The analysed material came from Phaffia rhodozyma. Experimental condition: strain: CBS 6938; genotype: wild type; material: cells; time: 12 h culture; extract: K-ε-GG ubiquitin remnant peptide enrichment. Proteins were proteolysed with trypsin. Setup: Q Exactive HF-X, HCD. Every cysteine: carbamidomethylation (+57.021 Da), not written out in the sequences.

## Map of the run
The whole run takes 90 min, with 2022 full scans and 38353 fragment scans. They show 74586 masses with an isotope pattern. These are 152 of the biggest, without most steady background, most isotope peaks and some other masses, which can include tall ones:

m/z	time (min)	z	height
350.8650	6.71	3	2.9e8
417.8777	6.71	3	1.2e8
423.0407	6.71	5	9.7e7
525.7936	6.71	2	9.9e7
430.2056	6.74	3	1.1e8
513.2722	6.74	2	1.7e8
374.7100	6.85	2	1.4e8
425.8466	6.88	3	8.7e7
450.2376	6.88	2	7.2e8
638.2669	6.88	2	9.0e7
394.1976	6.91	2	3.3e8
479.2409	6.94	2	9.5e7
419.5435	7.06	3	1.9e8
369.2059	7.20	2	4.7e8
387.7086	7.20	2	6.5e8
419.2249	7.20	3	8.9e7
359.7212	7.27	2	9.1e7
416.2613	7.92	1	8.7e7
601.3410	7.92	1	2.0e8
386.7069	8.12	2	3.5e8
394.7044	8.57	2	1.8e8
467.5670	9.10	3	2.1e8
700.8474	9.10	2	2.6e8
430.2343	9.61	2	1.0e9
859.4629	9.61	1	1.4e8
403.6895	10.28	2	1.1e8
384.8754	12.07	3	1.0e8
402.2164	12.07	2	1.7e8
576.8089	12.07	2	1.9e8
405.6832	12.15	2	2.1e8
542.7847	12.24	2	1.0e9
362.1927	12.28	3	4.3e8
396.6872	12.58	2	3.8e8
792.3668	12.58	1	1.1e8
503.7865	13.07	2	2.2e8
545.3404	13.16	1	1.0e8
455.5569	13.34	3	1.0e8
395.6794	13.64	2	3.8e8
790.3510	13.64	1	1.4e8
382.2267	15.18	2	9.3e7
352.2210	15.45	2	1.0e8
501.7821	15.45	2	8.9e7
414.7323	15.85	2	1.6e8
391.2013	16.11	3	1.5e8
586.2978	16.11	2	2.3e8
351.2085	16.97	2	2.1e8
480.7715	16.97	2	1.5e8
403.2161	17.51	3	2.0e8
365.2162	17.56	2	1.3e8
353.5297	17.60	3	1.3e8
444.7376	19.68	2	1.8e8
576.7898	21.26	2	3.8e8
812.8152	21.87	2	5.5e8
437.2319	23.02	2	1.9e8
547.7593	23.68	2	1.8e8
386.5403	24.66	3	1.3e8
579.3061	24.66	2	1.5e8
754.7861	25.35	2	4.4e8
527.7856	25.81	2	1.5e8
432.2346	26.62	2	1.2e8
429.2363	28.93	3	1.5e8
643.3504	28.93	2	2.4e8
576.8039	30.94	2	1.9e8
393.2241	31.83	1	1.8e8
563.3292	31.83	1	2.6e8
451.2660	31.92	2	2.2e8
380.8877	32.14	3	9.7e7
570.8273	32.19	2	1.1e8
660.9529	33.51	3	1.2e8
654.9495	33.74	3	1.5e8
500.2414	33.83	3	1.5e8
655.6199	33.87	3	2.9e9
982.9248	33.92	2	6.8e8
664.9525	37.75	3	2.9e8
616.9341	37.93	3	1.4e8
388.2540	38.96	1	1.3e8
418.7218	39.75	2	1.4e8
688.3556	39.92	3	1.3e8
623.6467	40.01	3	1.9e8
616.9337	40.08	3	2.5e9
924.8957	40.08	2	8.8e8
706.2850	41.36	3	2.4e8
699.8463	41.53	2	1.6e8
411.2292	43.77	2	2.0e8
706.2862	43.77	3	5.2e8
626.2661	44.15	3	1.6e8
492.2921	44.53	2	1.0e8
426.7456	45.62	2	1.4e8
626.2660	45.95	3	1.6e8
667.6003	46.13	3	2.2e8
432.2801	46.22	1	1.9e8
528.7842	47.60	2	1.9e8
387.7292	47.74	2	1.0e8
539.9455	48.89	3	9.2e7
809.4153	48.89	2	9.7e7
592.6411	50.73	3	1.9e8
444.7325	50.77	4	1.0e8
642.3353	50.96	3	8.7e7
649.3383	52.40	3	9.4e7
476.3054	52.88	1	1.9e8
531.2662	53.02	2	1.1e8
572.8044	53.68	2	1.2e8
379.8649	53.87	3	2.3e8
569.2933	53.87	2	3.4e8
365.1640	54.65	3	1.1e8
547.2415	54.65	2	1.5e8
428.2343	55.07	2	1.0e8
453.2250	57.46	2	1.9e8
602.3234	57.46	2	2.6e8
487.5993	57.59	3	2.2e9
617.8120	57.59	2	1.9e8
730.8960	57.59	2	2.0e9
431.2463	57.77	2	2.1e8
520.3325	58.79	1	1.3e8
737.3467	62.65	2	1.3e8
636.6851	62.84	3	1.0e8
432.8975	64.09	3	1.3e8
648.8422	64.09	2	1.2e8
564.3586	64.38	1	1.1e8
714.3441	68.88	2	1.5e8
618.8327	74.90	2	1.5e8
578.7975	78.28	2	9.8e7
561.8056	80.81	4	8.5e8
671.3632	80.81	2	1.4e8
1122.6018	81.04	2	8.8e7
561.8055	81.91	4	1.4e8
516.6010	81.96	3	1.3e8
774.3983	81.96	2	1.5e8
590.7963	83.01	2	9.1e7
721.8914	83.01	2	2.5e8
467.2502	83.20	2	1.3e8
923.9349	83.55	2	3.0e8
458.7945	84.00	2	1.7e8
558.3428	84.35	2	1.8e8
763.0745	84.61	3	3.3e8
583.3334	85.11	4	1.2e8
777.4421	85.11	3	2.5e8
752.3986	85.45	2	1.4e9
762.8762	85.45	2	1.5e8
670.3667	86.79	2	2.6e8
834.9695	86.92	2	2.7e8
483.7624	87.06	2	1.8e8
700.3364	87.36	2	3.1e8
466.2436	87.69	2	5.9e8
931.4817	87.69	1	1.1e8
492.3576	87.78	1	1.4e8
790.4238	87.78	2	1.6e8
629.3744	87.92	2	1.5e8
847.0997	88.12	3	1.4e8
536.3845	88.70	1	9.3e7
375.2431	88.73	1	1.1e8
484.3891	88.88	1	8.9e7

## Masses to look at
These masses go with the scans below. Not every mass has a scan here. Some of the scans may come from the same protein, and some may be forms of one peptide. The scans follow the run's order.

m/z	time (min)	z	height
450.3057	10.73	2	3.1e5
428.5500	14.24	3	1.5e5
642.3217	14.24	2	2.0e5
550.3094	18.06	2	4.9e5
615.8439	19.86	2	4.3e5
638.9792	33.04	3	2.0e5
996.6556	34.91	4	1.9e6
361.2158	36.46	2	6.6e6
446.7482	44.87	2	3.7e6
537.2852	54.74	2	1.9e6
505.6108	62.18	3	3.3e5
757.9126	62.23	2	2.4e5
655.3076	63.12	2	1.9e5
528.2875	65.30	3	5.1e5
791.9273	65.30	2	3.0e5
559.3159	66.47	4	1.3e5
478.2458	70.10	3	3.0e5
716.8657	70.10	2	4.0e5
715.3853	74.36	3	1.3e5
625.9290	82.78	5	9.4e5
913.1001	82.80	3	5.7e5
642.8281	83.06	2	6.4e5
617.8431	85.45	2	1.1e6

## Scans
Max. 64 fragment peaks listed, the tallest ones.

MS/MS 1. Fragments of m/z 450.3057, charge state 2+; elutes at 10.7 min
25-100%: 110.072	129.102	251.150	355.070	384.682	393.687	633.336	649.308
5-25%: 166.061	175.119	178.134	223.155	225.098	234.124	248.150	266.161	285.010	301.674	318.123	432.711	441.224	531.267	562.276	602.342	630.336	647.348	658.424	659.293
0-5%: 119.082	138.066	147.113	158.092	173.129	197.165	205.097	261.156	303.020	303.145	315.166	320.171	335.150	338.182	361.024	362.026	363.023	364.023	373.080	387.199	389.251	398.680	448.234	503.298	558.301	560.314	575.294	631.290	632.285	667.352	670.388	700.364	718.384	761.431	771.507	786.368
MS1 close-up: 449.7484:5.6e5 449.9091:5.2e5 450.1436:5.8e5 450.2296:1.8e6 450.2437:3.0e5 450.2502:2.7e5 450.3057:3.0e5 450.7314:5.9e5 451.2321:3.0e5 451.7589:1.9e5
Peptide matches:
  KIGLVKK[+114.0429]	65%
  KIGLVK[+114.0429]K	25%
Too few site-determining ions to place the modification firmly.
Protein: Ca2-dependent lipid-binding protein CLB1/vesicle protein vp115/Granuphilin A, contains C2 domain (A0A0F7SPG2, Phaffia rhodozyma)
Fragment matches (top candidate): {"y1": 261.156, "y2": 389.251, "y5": 658.424, "y6": 771.507}
Probably mixed in: LHSNLCR/2 at m/z 450.23, with y1 175.119, b2 251.150, y2 335.150, b3 338.182, y3 448.234, y4 562.276, y5 649.308, y6 786.368

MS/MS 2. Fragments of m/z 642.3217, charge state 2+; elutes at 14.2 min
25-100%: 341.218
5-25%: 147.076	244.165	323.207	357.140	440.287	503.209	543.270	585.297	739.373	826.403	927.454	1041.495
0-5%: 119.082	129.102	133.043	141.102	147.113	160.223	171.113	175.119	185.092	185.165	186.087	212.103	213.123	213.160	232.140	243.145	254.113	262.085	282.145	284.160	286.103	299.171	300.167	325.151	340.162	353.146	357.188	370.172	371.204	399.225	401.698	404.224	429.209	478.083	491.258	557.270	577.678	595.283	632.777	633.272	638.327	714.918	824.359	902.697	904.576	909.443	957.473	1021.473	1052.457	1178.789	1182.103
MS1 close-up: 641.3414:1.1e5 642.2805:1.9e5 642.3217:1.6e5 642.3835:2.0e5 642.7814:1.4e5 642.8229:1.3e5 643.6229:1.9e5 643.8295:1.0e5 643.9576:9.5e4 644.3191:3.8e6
Peptide matches:
  K[+114.0429]NTSTFSTAGR	99%
Protein: Ca2-dependent lipid-binding protein CLB1/vesicle protein vp115/Granuphilin A, contains C2 domain (A0A0F7SPG2, Phaffia rhodozyma)
Fragment matches: {"y1": 175.119, "y2": 232.140, "y4": 404.224, "y5": 491.258, "y6": 638.327, "y7": 739.373, "y8": 826.403, "y9": 927.454, "y10": 1041.495, "b2": 357.188, "y9-H2O": 909.443, "b2-NH3": 340.162}

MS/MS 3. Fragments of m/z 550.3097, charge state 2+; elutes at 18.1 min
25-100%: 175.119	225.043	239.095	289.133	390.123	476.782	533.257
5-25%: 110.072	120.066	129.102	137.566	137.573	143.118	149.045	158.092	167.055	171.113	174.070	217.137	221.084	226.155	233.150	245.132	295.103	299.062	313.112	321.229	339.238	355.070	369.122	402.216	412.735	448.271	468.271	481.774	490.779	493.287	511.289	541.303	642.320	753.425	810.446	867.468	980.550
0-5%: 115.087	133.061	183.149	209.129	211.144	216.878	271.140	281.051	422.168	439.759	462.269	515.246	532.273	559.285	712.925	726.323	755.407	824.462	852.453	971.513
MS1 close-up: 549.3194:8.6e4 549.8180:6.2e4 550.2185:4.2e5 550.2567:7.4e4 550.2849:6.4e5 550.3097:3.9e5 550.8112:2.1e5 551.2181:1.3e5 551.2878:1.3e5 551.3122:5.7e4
Peptide matches:
  KPIGDK[+114.0429]GGLT	90%
Protein: Protein required for fusion of vesicles in vesicular transport, alpha-SNAP (A0A0F7SIB9, Phaffia rhodozyma)
Fragment matches: {"y1": 120.066, "y2": 233.150, "y9": 971.513, "b2": 226.155, "b3": 339.238, "b5": 511.289, "b6": 753.425, "b7": 810.446, "b8": 867.468, "b9": 980.550, "b9^2": 490.779, "b2-NH3": 209.129, "b3-H2O": 321.229, "b9-H2O^2": 481.774, "prec-H2O^2": 541.303}

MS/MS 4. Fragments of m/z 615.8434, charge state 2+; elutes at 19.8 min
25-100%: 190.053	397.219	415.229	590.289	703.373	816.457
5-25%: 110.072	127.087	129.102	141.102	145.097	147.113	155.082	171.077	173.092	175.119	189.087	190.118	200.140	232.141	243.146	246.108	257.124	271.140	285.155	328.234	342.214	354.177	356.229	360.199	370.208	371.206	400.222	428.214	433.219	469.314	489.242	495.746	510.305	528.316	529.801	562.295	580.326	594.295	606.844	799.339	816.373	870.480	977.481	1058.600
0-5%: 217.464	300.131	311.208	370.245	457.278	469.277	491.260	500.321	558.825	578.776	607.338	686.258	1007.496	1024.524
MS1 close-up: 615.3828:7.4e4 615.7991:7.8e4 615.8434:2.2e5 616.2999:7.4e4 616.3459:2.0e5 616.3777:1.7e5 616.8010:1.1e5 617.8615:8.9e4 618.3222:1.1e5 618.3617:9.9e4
Peptide matches:
  ATK[+114.0429]ILTEQGR	99%
Protein: Protein required for fusion of vesicles in vesicular transport, alpha-SNAP (A0A0F7SIB9, Phaffia rhodozyma)
Fragment matches: {"y1": 175.119, "y2": 232.141, "y3": 360.199, "y4": 489.242, "y5": 590.289, "y6": 703.373, "y7": 816.457, "y8": 1058.600, "y8^2": 529.801, "y9^2": 580.326, "b2": 173.092, "b3": 415.229, "b4": 528.316, "y7-NH3^2": 400.222, "b2-H2O": 155.082, "b3-H2O": 397.219, "b4-H2O": 510.305, "a2": 145.097, "a4": 500.321, "prec-H2O^2": 606.844, "int(K[+114.0429]I-CO)": 328.234, "int(K[+114.0429]I)": 356.229, "int(TK[+114.0429]I)": 457.278, "int(K[+114.0429]IL)": 469.314}

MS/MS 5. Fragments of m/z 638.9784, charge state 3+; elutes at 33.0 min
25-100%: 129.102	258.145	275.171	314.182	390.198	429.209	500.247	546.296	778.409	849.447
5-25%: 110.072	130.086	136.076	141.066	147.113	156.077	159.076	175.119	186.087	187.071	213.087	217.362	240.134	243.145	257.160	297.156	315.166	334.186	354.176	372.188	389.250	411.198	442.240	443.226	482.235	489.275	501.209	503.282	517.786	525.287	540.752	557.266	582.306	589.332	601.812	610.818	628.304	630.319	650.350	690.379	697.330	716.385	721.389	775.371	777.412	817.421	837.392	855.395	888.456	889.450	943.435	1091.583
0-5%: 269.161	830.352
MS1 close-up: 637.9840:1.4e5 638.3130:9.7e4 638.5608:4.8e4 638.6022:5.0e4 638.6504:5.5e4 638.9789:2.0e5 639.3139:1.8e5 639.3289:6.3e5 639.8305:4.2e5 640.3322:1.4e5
Peptide matches:
  GTPVHTFDPDASTAEK[+114.0429]K	90%
Protein: Ca2-dependent lipid-binding protein CLB1/vesicle protein vp115/Granuphilin A, contains C2 domain (A0A0F7SPG2, Phaffia rhodozyma)
Fragment matches: {"y1": 147.113, "y2": 389.250, "y4": 589.332, "y5": 690.379, "y6": 777.412, "y8^2": 482.235, "b2": 159.076, "b6^2": 297.156, "b8": 855.395, "y1-H2O": 129.102, "y1-NH3": 130.086, "b2-H2O": 141.066, "b8-H2O": 837.392, "immonium H": 110.072}

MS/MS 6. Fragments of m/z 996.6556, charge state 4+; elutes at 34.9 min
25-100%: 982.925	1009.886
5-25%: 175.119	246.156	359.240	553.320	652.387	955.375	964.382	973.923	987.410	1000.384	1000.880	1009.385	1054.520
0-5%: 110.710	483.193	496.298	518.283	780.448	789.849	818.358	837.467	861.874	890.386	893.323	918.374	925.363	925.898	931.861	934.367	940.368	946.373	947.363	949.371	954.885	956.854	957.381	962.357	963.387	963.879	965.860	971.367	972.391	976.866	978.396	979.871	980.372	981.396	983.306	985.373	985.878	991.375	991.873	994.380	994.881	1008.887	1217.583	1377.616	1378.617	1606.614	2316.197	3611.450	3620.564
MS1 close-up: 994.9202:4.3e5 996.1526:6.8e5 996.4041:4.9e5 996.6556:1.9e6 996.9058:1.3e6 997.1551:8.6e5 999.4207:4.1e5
Peptide matches: none found

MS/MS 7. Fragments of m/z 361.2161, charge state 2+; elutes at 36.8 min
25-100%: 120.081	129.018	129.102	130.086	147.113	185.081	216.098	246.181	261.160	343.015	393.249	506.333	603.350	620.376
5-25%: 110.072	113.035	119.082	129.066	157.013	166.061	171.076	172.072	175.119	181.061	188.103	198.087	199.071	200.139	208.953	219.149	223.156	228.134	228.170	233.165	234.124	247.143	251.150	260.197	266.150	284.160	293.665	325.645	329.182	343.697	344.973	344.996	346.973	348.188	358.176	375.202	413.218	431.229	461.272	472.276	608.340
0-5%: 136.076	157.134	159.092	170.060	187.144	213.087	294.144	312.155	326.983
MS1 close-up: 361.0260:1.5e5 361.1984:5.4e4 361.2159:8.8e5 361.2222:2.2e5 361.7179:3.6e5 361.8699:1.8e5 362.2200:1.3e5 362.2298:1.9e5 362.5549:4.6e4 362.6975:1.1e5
Peptide matches:
  LFIGGSK	65%
Protein: Ca2-dependent lipid-binding protein CLB1/vesicle protein vp115/Granuphilin A, contains C2 domain (A0A0F7SPG2, Phaffia rhodozyma), if the peptide is right
Fragment matches: {"y1": 147.113, "y4": 348.188, "y5": 461.272, "y6": 608.340, "b2": 261.160, "y1-H2O": 129.102, "y1-NH3": 130.086, "a2": 233.165, "immonium F": 120.081}

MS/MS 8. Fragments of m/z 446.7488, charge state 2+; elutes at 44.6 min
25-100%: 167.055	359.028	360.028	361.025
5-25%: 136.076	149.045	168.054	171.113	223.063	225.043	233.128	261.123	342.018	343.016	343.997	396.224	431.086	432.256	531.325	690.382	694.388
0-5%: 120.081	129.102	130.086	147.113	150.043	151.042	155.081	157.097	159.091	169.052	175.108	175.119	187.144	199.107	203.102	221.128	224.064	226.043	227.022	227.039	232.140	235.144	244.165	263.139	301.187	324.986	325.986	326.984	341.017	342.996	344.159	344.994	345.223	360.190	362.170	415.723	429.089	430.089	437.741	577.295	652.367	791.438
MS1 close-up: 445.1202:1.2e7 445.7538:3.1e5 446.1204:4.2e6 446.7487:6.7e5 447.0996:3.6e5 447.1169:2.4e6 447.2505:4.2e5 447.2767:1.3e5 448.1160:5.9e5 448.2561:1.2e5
Peptide matches:
  TPYVSLGR	99%
Protein: Ca2-dependent lipid-binding protein CLB1/vesicle protein vp115/Granuphilin A, contains C2 domain (A0A0F7SPG2, Phaffia rhodozyma)
Fragment matches: {"y1": 175.119, "y2": 232.140, "y3": 345.223, "y4": 432.256, "y5": 531.325, "y6": 694.388, "y7": 791.438, "y7^2": 396.224, "b2": 199.107, "b3": 362.170, "b3-H2O": 344.159, "a2": 171.113, "prec-H2O^2": 437.741, "immonium Y": 136.076}

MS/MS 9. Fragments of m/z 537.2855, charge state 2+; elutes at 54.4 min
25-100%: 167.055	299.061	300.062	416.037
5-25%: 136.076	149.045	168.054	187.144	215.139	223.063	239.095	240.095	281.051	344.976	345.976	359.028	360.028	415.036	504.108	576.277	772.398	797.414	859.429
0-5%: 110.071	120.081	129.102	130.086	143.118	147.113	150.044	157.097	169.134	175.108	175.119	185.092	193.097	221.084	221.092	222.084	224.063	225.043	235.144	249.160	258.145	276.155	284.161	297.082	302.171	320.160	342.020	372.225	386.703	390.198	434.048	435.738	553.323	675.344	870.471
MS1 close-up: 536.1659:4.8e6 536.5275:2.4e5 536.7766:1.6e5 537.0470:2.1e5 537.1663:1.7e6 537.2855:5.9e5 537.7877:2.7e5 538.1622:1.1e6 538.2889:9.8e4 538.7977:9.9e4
Peptide matches:
  TLSPVWNEK	90%
Protein: Ca2-dependent lipid-binding protein CLB1/vesicle protein vp115/Granuphilin A, contains C2 domain (A0A0F7SPG2, Phaffia rhodozyma)
Fragment matches: {"y1": 147.113, "y2": 276.155, "y3": 390.198, "y4": 576.277, "y5": 675.344, "y6": 772.398, "y6^2": 386.703, "y7": 859.429, "b2": 215.139, "b3": 302.171, "y1-H2O": 129.102, "y1-NH3": 130.086, "y2-H2O": 258.145, "b3-H2O": 284.161, "a2": 187.144}

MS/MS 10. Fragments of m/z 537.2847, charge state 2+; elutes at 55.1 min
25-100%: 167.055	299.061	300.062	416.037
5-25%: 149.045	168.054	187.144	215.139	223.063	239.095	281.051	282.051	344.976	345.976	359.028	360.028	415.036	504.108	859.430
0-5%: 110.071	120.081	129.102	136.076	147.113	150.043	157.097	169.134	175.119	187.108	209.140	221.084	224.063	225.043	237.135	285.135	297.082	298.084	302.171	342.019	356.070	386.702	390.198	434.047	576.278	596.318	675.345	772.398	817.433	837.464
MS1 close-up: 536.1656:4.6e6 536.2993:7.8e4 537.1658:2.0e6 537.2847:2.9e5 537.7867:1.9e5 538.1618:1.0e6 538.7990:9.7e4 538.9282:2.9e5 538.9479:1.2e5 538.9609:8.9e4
Same precursor as scan 9. The peaks in common include that scan's b3, y1, y3, y4, y5, y6, y6^2 and y7.
Peptide matches:
  TLSPVWNEK	90%
Protein: Ca2-dependent lipid-binding protein CLB1/vesicle protein vp115/Granuphilin A, contains C2 domain (A0A0F7SPG2, Phaffia rhodozyma)
Fragment matches: {"y1": 147.113, "y3": 390.198, "y4": 576.278, "y5": 675.345, "y6": 772.398, "y6^2": 386.702, "y7": 859.430, "b2": 215.139, "b3": 302.171, "y1-H2O": 129.102, "a2": 187.144}

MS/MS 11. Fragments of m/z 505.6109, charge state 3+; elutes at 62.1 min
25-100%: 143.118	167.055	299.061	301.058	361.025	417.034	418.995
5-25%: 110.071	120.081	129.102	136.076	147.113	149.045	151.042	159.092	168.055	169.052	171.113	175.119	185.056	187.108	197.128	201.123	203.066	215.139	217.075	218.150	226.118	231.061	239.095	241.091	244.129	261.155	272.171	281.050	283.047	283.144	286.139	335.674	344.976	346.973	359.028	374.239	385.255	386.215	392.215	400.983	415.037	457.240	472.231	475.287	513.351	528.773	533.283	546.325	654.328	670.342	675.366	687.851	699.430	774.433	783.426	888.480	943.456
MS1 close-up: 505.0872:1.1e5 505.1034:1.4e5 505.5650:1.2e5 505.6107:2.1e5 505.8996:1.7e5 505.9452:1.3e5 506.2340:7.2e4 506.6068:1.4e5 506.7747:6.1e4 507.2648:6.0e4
Peptide matches:
  AVDVK[+114.0429]NVEATLGGK	90%
Protein: Ca2-dependent lipid-binding protein CLB1/vesicle protein vp115/Granuphilin A, contains C2 domain (A0A0F7SPG2, Phaffia rhodozyma)
Fragment matches: {"y1": 147.113, "y3": 261.155, "y4": 374.239, "y5": 475.287, "y6": 546.325, "y7": 675.366, "y8": 774.433, "y9": 888.480, "b2": 171.113, "b3": 286.139, "y1-H2O": 129.102, "y2-NH3": 187.108, "y3-NH3": 244.129, "a2": 143.118}

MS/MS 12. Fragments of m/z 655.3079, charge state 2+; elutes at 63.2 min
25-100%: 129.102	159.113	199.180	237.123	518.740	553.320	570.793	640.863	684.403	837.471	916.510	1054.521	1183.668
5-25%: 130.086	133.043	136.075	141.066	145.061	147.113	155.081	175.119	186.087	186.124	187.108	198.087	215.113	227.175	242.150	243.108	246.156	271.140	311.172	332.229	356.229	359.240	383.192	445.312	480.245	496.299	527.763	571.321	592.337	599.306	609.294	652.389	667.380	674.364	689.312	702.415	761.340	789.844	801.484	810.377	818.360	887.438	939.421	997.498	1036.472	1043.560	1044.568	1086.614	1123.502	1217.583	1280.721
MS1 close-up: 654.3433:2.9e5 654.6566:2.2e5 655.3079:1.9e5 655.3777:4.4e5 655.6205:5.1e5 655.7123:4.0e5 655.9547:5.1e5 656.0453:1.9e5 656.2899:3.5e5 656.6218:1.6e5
Peptide matches:
  SVSPEWNESFK	90%
Protein: Ca2-dependent lipid-binding protein CLB1/vesicle protein vp115/Granuphilin A, contains C2 domain (A0A0F7SPG2, Phaffia rhodozyma)
Fragment matches: {"y1": 147.113, "y6": 810.377, "y7": 939.421, "y8": 1036.472, "y8^2": 518.740, "y9": 1123.502, "b2": 187.108, "y1-H2O": 129.102, "y1-NH3": 130.086, "a2": 159.113}
Probably mixed in: GGAGSGGGSCYGCGQVGHLAR/3 at m/z 655.62, with y1 175.119, b3 186.087, b4 243.108, y2 246.156, y3 359.240, y4 496.299, y5 553.320, y6 652.389, y8 837.471, y9 997.498, y10 1054.521, y11 1217.583

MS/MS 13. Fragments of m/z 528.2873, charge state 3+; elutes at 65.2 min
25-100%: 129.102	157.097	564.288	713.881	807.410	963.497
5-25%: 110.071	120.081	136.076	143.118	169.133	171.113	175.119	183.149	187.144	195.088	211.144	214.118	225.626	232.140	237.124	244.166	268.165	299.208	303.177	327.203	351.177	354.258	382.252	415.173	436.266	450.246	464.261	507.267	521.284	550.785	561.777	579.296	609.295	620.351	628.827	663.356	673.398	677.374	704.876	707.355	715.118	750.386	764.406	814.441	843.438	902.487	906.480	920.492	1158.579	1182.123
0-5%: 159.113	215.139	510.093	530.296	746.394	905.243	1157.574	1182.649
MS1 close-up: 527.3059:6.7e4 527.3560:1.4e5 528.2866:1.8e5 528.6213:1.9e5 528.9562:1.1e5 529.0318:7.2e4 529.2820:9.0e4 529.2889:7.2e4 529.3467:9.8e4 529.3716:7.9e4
Peptide matches:
  GVGLVGHGVGSVGGFAGR	99%
Protein: Ca2-dependent lipid-binding protein CLB1/vesicle protein vp115/Granuphilin A, contains C2 domain (A0A0F7SPG2, Phaffia rhodozyma)
Fragment matches: {"y1": 175.119, "y2": 232.140, "y3": 303.177, "y4": 450.246, "y4^2": 225.626, "y5": 507.267, "y6": 564.288, "y7": 663.356, "y8": 750.386, "y9": 807.410, "y10": 906.480, "y11": 963.497, "y12^2": 550.785, "y13": 1157.574, "y13^2": 579.296, "y14^2": 628.827, "y16^2": 713.881, "b2": 157.097, "b3": 214.118, "b4": 327.203, "b7": 620.351, "b8": 677.374, "b11": 920.492, "b17^2": 704.876, "b11-H2O": 902.487, "a2": 129.102, "a4": 299.208, "int(GL-CO)": 143.118, "int(GL)": 171.113, "int(GH)": 195.088, "int(VGHG)": 351.177, "immonium H": 110.071, "immonium F": 120.081, "y13+i": 1158.579}

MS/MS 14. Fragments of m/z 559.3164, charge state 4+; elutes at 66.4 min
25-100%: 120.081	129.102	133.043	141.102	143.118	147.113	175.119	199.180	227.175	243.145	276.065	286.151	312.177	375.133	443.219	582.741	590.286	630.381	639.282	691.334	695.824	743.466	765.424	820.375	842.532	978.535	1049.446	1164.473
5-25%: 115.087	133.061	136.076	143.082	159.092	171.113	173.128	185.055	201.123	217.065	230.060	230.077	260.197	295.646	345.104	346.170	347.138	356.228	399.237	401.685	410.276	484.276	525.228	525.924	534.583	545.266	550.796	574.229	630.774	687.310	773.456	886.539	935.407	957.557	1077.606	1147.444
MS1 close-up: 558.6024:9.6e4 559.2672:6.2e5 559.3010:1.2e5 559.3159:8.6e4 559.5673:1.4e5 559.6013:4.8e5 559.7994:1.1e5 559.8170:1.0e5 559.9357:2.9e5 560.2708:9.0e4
Peptide matches:
  AVQNVGHAPVAIVGGVGK[+114.0429]TAFK	60%
Protein: Ca2-dependent lipid-binding protein CLB1/vesicle protein vp115/Granuphilin A, contains C2 domain (A0A0F7SPG2, Phaffia rhodozyma), if the peptide is right
Fragment matches: {"y1": 147.113, "y6": 765.424, "y9": 978.535, "y10": 1077.606, "b2": 171.113, "y1-H2O": 129.102, "a2": 143.118, "immonium F": 120.081}
Probably mixed in: CDVIAEGIIK/2 at m/z 559.30, with y2 260.197, b2 276.065, b3 375.133, y6 630.381, y7 743.466, y8 842.532, y9 957.557

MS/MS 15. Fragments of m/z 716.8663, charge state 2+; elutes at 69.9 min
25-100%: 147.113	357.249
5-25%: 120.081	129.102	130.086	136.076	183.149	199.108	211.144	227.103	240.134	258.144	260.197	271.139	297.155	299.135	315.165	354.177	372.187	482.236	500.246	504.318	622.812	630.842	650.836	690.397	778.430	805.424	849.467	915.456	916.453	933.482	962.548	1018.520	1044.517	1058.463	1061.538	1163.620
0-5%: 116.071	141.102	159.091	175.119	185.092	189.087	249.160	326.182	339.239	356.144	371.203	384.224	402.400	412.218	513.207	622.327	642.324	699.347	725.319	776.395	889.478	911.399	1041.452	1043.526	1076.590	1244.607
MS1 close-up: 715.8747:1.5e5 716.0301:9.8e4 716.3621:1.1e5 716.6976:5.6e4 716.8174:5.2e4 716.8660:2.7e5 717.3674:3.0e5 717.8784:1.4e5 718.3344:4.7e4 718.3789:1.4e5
Peptide matches:
  EK[+114.0429]QQDWFPLK	99%
Protein: Ca2-dependent lipid-binding protein CLB1/vesicle protein vp115/Granuphilin A, contains C2 domain (A0A0F7SPG2, Phaffia rhodozyma)
Fragment matches: {"y1": 147.113, "y2": 260.197, "y3": 357.249, "y4": 504.318, "y5": 690.397, "y6": 805.424, "y7": 933.482, "y8": 1061.538, "b2": 372.187, "b3": 500.246, "y1-H2O": 129.102, "y1-NH3": 130.086, "y3-H2O": 339.239, "y7-NH3": 916.453, "y8-H2O": 1043.526, "y8-NH3": 1044.517, "b2-H2O": 354.177, "b3-H2O": 482.236, "b5-H2O": 725.319, "b6-H2O": 911.399, "b7-H2O": 1058.463, "int(PL-CO)": 183.149, "int(PL)": 211.144, "int(K[+114.0429]Q)": 371.203, "immonium F": 120.081, "immonium W": 159.091}

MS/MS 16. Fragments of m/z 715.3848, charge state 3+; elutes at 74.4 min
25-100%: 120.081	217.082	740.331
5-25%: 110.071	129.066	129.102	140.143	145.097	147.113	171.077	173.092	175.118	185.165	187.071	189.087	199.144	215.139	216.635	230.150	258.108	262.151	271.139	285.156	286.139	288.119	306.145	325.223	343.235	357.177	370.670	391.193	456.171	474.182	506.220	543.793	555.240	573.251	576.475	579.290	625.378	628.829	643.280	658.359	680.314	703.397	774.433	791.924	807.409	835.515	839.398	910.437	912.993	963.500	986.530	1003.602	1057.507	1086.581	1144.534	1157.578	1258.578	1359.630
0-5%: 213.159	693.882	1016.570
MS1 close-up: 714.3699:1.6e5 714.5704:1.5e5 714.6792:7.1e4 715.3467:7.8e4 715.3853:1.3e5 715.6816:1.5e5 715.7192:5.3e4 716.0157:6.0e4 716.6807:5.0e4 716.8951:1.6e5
Relative to scan 13, this peptide measures about 561.29 Da heavier. Shared peaks include scan 13's y1, y9, y11, y13, y13^2 and y14^2.
Peptide matches:
  TAFK[+114.0429]GVGLVGHGVGSVGGFAGR	90%
Protein: Ca2-dependent lipid-binding protein CLB1/vesicle protein vp115/Granuphilin A, contains C2 domain (A0A0F7SPG2, Phaffia rhodozyma)
Fragment matches: {"y1": 175.118, "y9": 807.409, "y11": 963.500, "y13": 1157.578, "y13^2": 579.290, "y14^2": 628.829, "y18^2": 791.924, "y19^2": 912.993, "y20^2": 986.530, "b2": 173.092, "a2": 145.097, "immonium H": 110.071, "immonium F": 120.081}
Probably mixed in: TDAGEVVITNSFAVPHDESR/3 at m/z 715.35, with b2 217.082, y2 262.151, b3 288.119, y3 391.193, b5 474.182, y4 506.220, b6 573.251, y5 643.280, y6 740.331, y7 839.398, y8 910.437, y9 1057.507, y10 1144.534, y11 1258.578, y12 1359.630

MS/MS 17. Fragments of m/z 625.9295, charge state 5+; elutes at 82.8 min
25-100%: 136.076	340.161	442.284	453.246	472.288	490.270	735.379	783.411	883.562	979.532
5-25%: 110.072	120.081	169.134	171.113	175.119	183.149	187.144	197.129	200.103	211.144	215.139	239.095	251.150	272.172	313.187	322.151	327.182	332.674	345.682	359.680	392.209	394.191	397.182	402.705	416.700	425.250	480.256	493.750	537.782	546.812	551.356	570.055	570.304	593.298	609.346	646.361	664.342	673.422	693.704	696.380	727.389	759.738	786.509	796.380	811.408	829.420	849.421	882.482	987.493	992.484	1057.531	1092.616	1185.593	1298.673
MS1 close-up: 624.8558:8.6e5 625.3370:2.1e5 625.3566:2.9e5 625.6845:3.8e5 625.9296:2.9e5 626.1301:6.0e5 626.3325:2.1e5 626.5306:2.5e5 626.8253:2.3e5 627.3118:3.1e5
Peptide matches:
  TTHLPNANPTSSYHSLLAQLPVSSHPSLR	99%
Protein: Cytoplasmic tRNA 2-thiolation protein 2 (NCS2, A0A0F7SFG4, Phaffia rhodozyma)
Fragment matches: {"y1": 175.119, "y4": 472.288, "y5": 609.346, "y6": 696.380, "y7": 783.411, "y7^2": 392.209, "y8": 882.482, "y9": 979.532, "y9^2": 490.270, "y9^3": 327.182, "y10": 1092.616, "y10^2": 546.812, "y12^2": 646.361, "y19^3": 693.704, "y20^3": 727.389, "y21^3": 759.738, "b3": 340.161, "b4": 453.246, "b6": 664.342, "b6^2": 332.674, "b7": 735.379, "b8": 849.421, "b3-H2O": 322.151, "b7-NH3^2": 359.680, "b8-NH3^2": 416.700, "a4": 425.250, "int(PV-CO)": 169.134, "int(LP-CO)": 183.149, "int(PV)": 197.129, "int(AQ)": 200.103, "int(LP)": 211.144, "int(HL)": 251.150, "int(LAQ)": 313.187, "int(PNAN)": 397.182, "immonium H": 110.072, "immonium Y": 136.076}

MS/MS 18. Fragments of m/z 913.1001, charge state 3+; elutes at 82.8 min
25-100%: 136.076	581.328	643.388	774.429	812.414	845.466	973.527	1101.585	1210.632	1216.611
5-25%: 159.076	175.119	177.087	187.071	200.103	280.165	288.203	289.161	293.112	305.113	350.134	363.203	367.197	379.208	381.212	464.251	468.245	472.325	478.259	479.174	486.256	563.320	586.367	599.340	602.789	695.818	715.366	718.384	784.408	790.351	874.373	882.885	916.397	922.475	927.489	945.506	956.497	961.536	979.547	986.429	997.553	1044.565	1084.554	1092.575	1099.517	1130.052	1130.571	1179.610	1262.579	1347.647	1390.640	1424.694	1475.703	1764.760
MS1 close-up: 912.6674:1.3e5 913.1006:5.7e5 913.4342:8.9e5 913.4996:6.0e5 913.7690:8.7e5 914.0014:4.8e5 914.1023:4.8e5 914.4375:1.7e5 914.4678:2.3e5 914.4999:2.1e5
Peptide matches:
  DAYEK[+114.0429]AGHLYQMDGAQAMGNAILR	99%
Protein: Protein required for fusion of vesicles in vesicular transport, alpha-SNAP (A0A0F7SIB9, Phaffia rhodozyma)
Fragment matches: {"y1": 175.119, "y2": 288.203, "y4": 472.325, "y5": 586.367, "y6": 643.388, "y7": 774.429, "y8": 845.466, "y9": 973.527, "y10": 1044.565, "y11": 1101.585, "y12": 1216.611, "y13": 1347.647, "y14": 1475.703, "y20^2": 1130.052, "b2": 187.071, "b3": 350.134, "b4": 479.174, "b8": 986.429, "b9": 1099.517, "b10": 1262.579, "b11": 1390.640, "b11^2": 695.818, "b15": 1764.760, "b15^2": 882.885, "y7-NH3^2": 379.208, "y9-NH3": 956.497, "y11-NH3": 1084.554, "b15-NH3^2": 874.373, "a2": 159.076, "int(AQ)": 200.103, "int(YE)": 293.112, "immonium Y": 136.076}

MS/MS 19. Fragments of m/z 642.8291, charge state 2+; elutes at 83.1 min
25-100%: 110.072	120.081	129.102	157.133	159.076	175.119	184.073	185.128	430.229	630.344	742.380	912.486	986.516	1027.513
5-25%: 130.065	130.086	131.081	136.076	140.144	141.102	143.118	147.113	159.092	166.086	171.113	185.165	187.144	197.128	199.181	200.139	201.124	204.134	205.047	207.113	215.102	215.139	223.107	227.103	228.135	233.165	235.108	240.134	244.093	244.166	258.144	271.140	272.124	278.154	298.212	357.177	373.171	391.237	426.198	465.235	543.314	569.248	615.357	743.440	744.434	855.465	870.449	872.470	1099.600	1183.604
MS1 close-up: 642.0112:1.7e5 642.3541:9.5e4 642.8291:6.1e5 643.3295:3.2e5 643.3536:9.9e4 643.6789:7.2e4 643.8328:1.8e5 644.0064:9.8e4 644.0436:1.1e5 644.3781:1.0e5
Peptide matches:
  TGVDGITSYIMK	99%
Protein: D-xylose 1-dehydrogenase (NADP(+), D-xylono-1,5-lactone-forming) (A0A0F7SVZ3, Phaffia rhodozyma)
Fragment matches: {"y1": 147.113, "y2": 278.154, "y3": 391.237, "y6": 742.380, "y7": 855.465, "y8": 912.486, "y9": 1027.513, "y11": 1183.604, "b2": 159.076, "b3": 258.144, "b4": 373.171, "y1-H2O": 129.102, "y1-NH3": 130.086, "b3-H2O": 240.134, "a2": 131.081, "int(GVD)": 272.124, "int(ITSY)": 465.235, "immonium Y": 136.076}

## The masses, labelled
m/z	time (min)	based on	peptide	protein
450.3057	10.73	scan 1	KIGLVKK[+114.0429] (site uncertain)	Ca2-dependent lipid-binding protein CLB1/vesicle protein vp115/Granuphilin A, contains C2 domain (A0A0F7SPG2)
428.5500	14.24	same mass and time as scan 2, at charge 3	K[+114.0429]NTSTFSTAGR	Ca2-dependent lipid-binding protein CLB1/vesicle protein vp115/Granuphilin A, contains C2 domain (A0A0F7SPG2)
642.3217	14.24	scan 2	K[+114.0429]NTSTFSTAGR	Ca2-dependent lipid-binding protein CLB1/vesicle protein vp115/Granuphilin A, contains C2 domain (A0A0F7SPG2)
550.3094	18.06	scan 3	KPIGDK[+114.0429]GGLT	Protein required for fusion of vesicles in vesicular transport, alpha-SNAP (A0A0F7SIB9)
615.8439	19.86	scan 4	ATK[+114.0429]ILTEQGR	Protein required for fusion of vesicles in vesicular transport, alpha-SNAP (A0A0F7SIB9)
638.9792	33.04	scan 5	GTPVHTFDPDASTAEK[+114.0429]K	Ca2-dependent lipid-binding protein CLB1/vesicle protein vp115/Granuphilin A, contains C2 domain (A0A0F7SPG2)
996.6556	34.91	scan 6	unknown	-
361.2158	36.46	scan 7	LFIGGSK (uncertain)	Ca2-dependent lipid-binding protein CLB1/vesicle protein vp115/Granuphilin A, contains C2 domain (A0A0F7SPG2), if the peptide is right
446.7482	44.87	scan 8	TPYVSLGR	Ca2-dependent lipid-binding protein CLB1/vesicle protein vp115/Granuphilin A, contains C2 domain (A0A0F7SPG2)
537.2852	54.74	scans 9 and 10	TLSPVWNEK	Ca2-dependent lipid-binding protein CLB1/vesicle protein vp115/Granuphilin A, contains C2 domain (A0A0F7SPG2)
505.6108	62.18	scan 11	AVDVK[+114.0429]NVEATLGGK	Ca2-dependent lipid-binding protein CLB1/vesicle protein vp115/Granuphilin A, contains C2 domain (A0A0F7SPG2)
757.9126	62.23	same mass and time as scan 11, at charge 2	AVDVK[+114.0429]NVEATLGGK	Ca2-dependent lipid-binding protein CLB1/vesicle protein vp115/Granuphilin A, contains C2 domain (A0A0F7SPG2)
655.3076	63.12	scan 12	SVSPEWNESFK	Ca2-dependent lipid-binding protein CLB1/vesicle protein vp115/Granuphilin A, contains C2 domain (A0A0F7SPG2)
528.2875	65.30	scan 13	GVGLVGHGVGSVGGFAGR	Ca2-dependent lipid-binding protein CLB1/vesicle protein vp115/Granuphilin A, contains C2 domain (A0A0F7SPG2)
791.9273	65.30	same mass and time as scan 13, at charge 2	GVGLVGHGVGSVGGFAGR	Ca2-dependent lipid-binding protein CLB1/vesicle protein vp115/Granuphilin A, contains C2 domain (A0A0F7SPG2)
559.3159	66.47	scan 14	AVQNVGHAPVAIVGGVGK[+114.0429]TAFK (uncertain)	Ca2-dependent lipid-binding protein CLB1/vesicle protein vp115/Granuphilin A, contains C2 domain (A0A0F7SPG2), if the peptide is right
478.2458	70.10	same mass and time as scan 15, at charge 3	EK[+114.0429]QQDWFPLK	Ca2-dependent lipid-binding protein CLB1/vesicle protein vp115/Granuphilin A, contains C2 domain (A0A0F7SPG2)
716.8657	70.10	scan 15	EK[+114.0429]QQDWFPLK	Ca2-dependent lipid-binding protein CLB1/vesicle protein vp115/Granuphilin A, contains C2 domain (A0A0F7SPG2)
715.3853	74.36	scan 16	TAFK[+114.0429]GVGLVGHGVGSVGGFAGR	Ca2-dependent lipid-binding protein CLB1/vesicle protein vp115/Granuphilin A, contains C2 domain (A0A0F7SPG2)
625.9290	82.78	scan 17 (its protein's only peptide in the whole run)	TTHLPNANPTSSYHSLLAQLPVSSHPSLR	NCS2 (rests on one peptide)
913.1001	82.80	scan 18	DAYEK[+114.0429]AGHLYQMDGAQAMGNAILR	Protein required for fusion of vesicles in vesicular transport, alpha-SNAP (A0A0F7SIB9)
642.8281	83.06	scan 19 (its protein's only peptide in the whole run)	TGVDGITSYIMK	D-xylose 1-dehydrogenase (NADP(+), D-xylono-1,5-lactone-forming) (A0A0F7SVZ3) (rests on one peptide)
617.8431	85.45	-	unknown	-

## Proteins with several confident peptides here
- Scans 1, 2, 5, 8, 9, 10, 11, 12, 13, 15 and 16: 10 peptides of Ca2-dependent lipid-binding protein CLB1/vesicle protein vp115/Granuphilin A, contains C2 domain (A0A0F7SPG2, Phaffia rhodozyma). These scans cover residues 28-44, 695-704, 746-759, 837-844, 1118-1126, 1204-1214, 1233-1261 and 1351-1361 of its 1486 residues. Scans 7 and 14 may belong here too.
- Scans 3, 4 and 18: 3 peptides of Protein required for fusion of vesicles in vesicular transport, alpha-SNAP (A0A0F7SIB9, Phaffia rhodozyma). These scans cover residues 98-107, 132-155 and 275-284 of its 284 residues.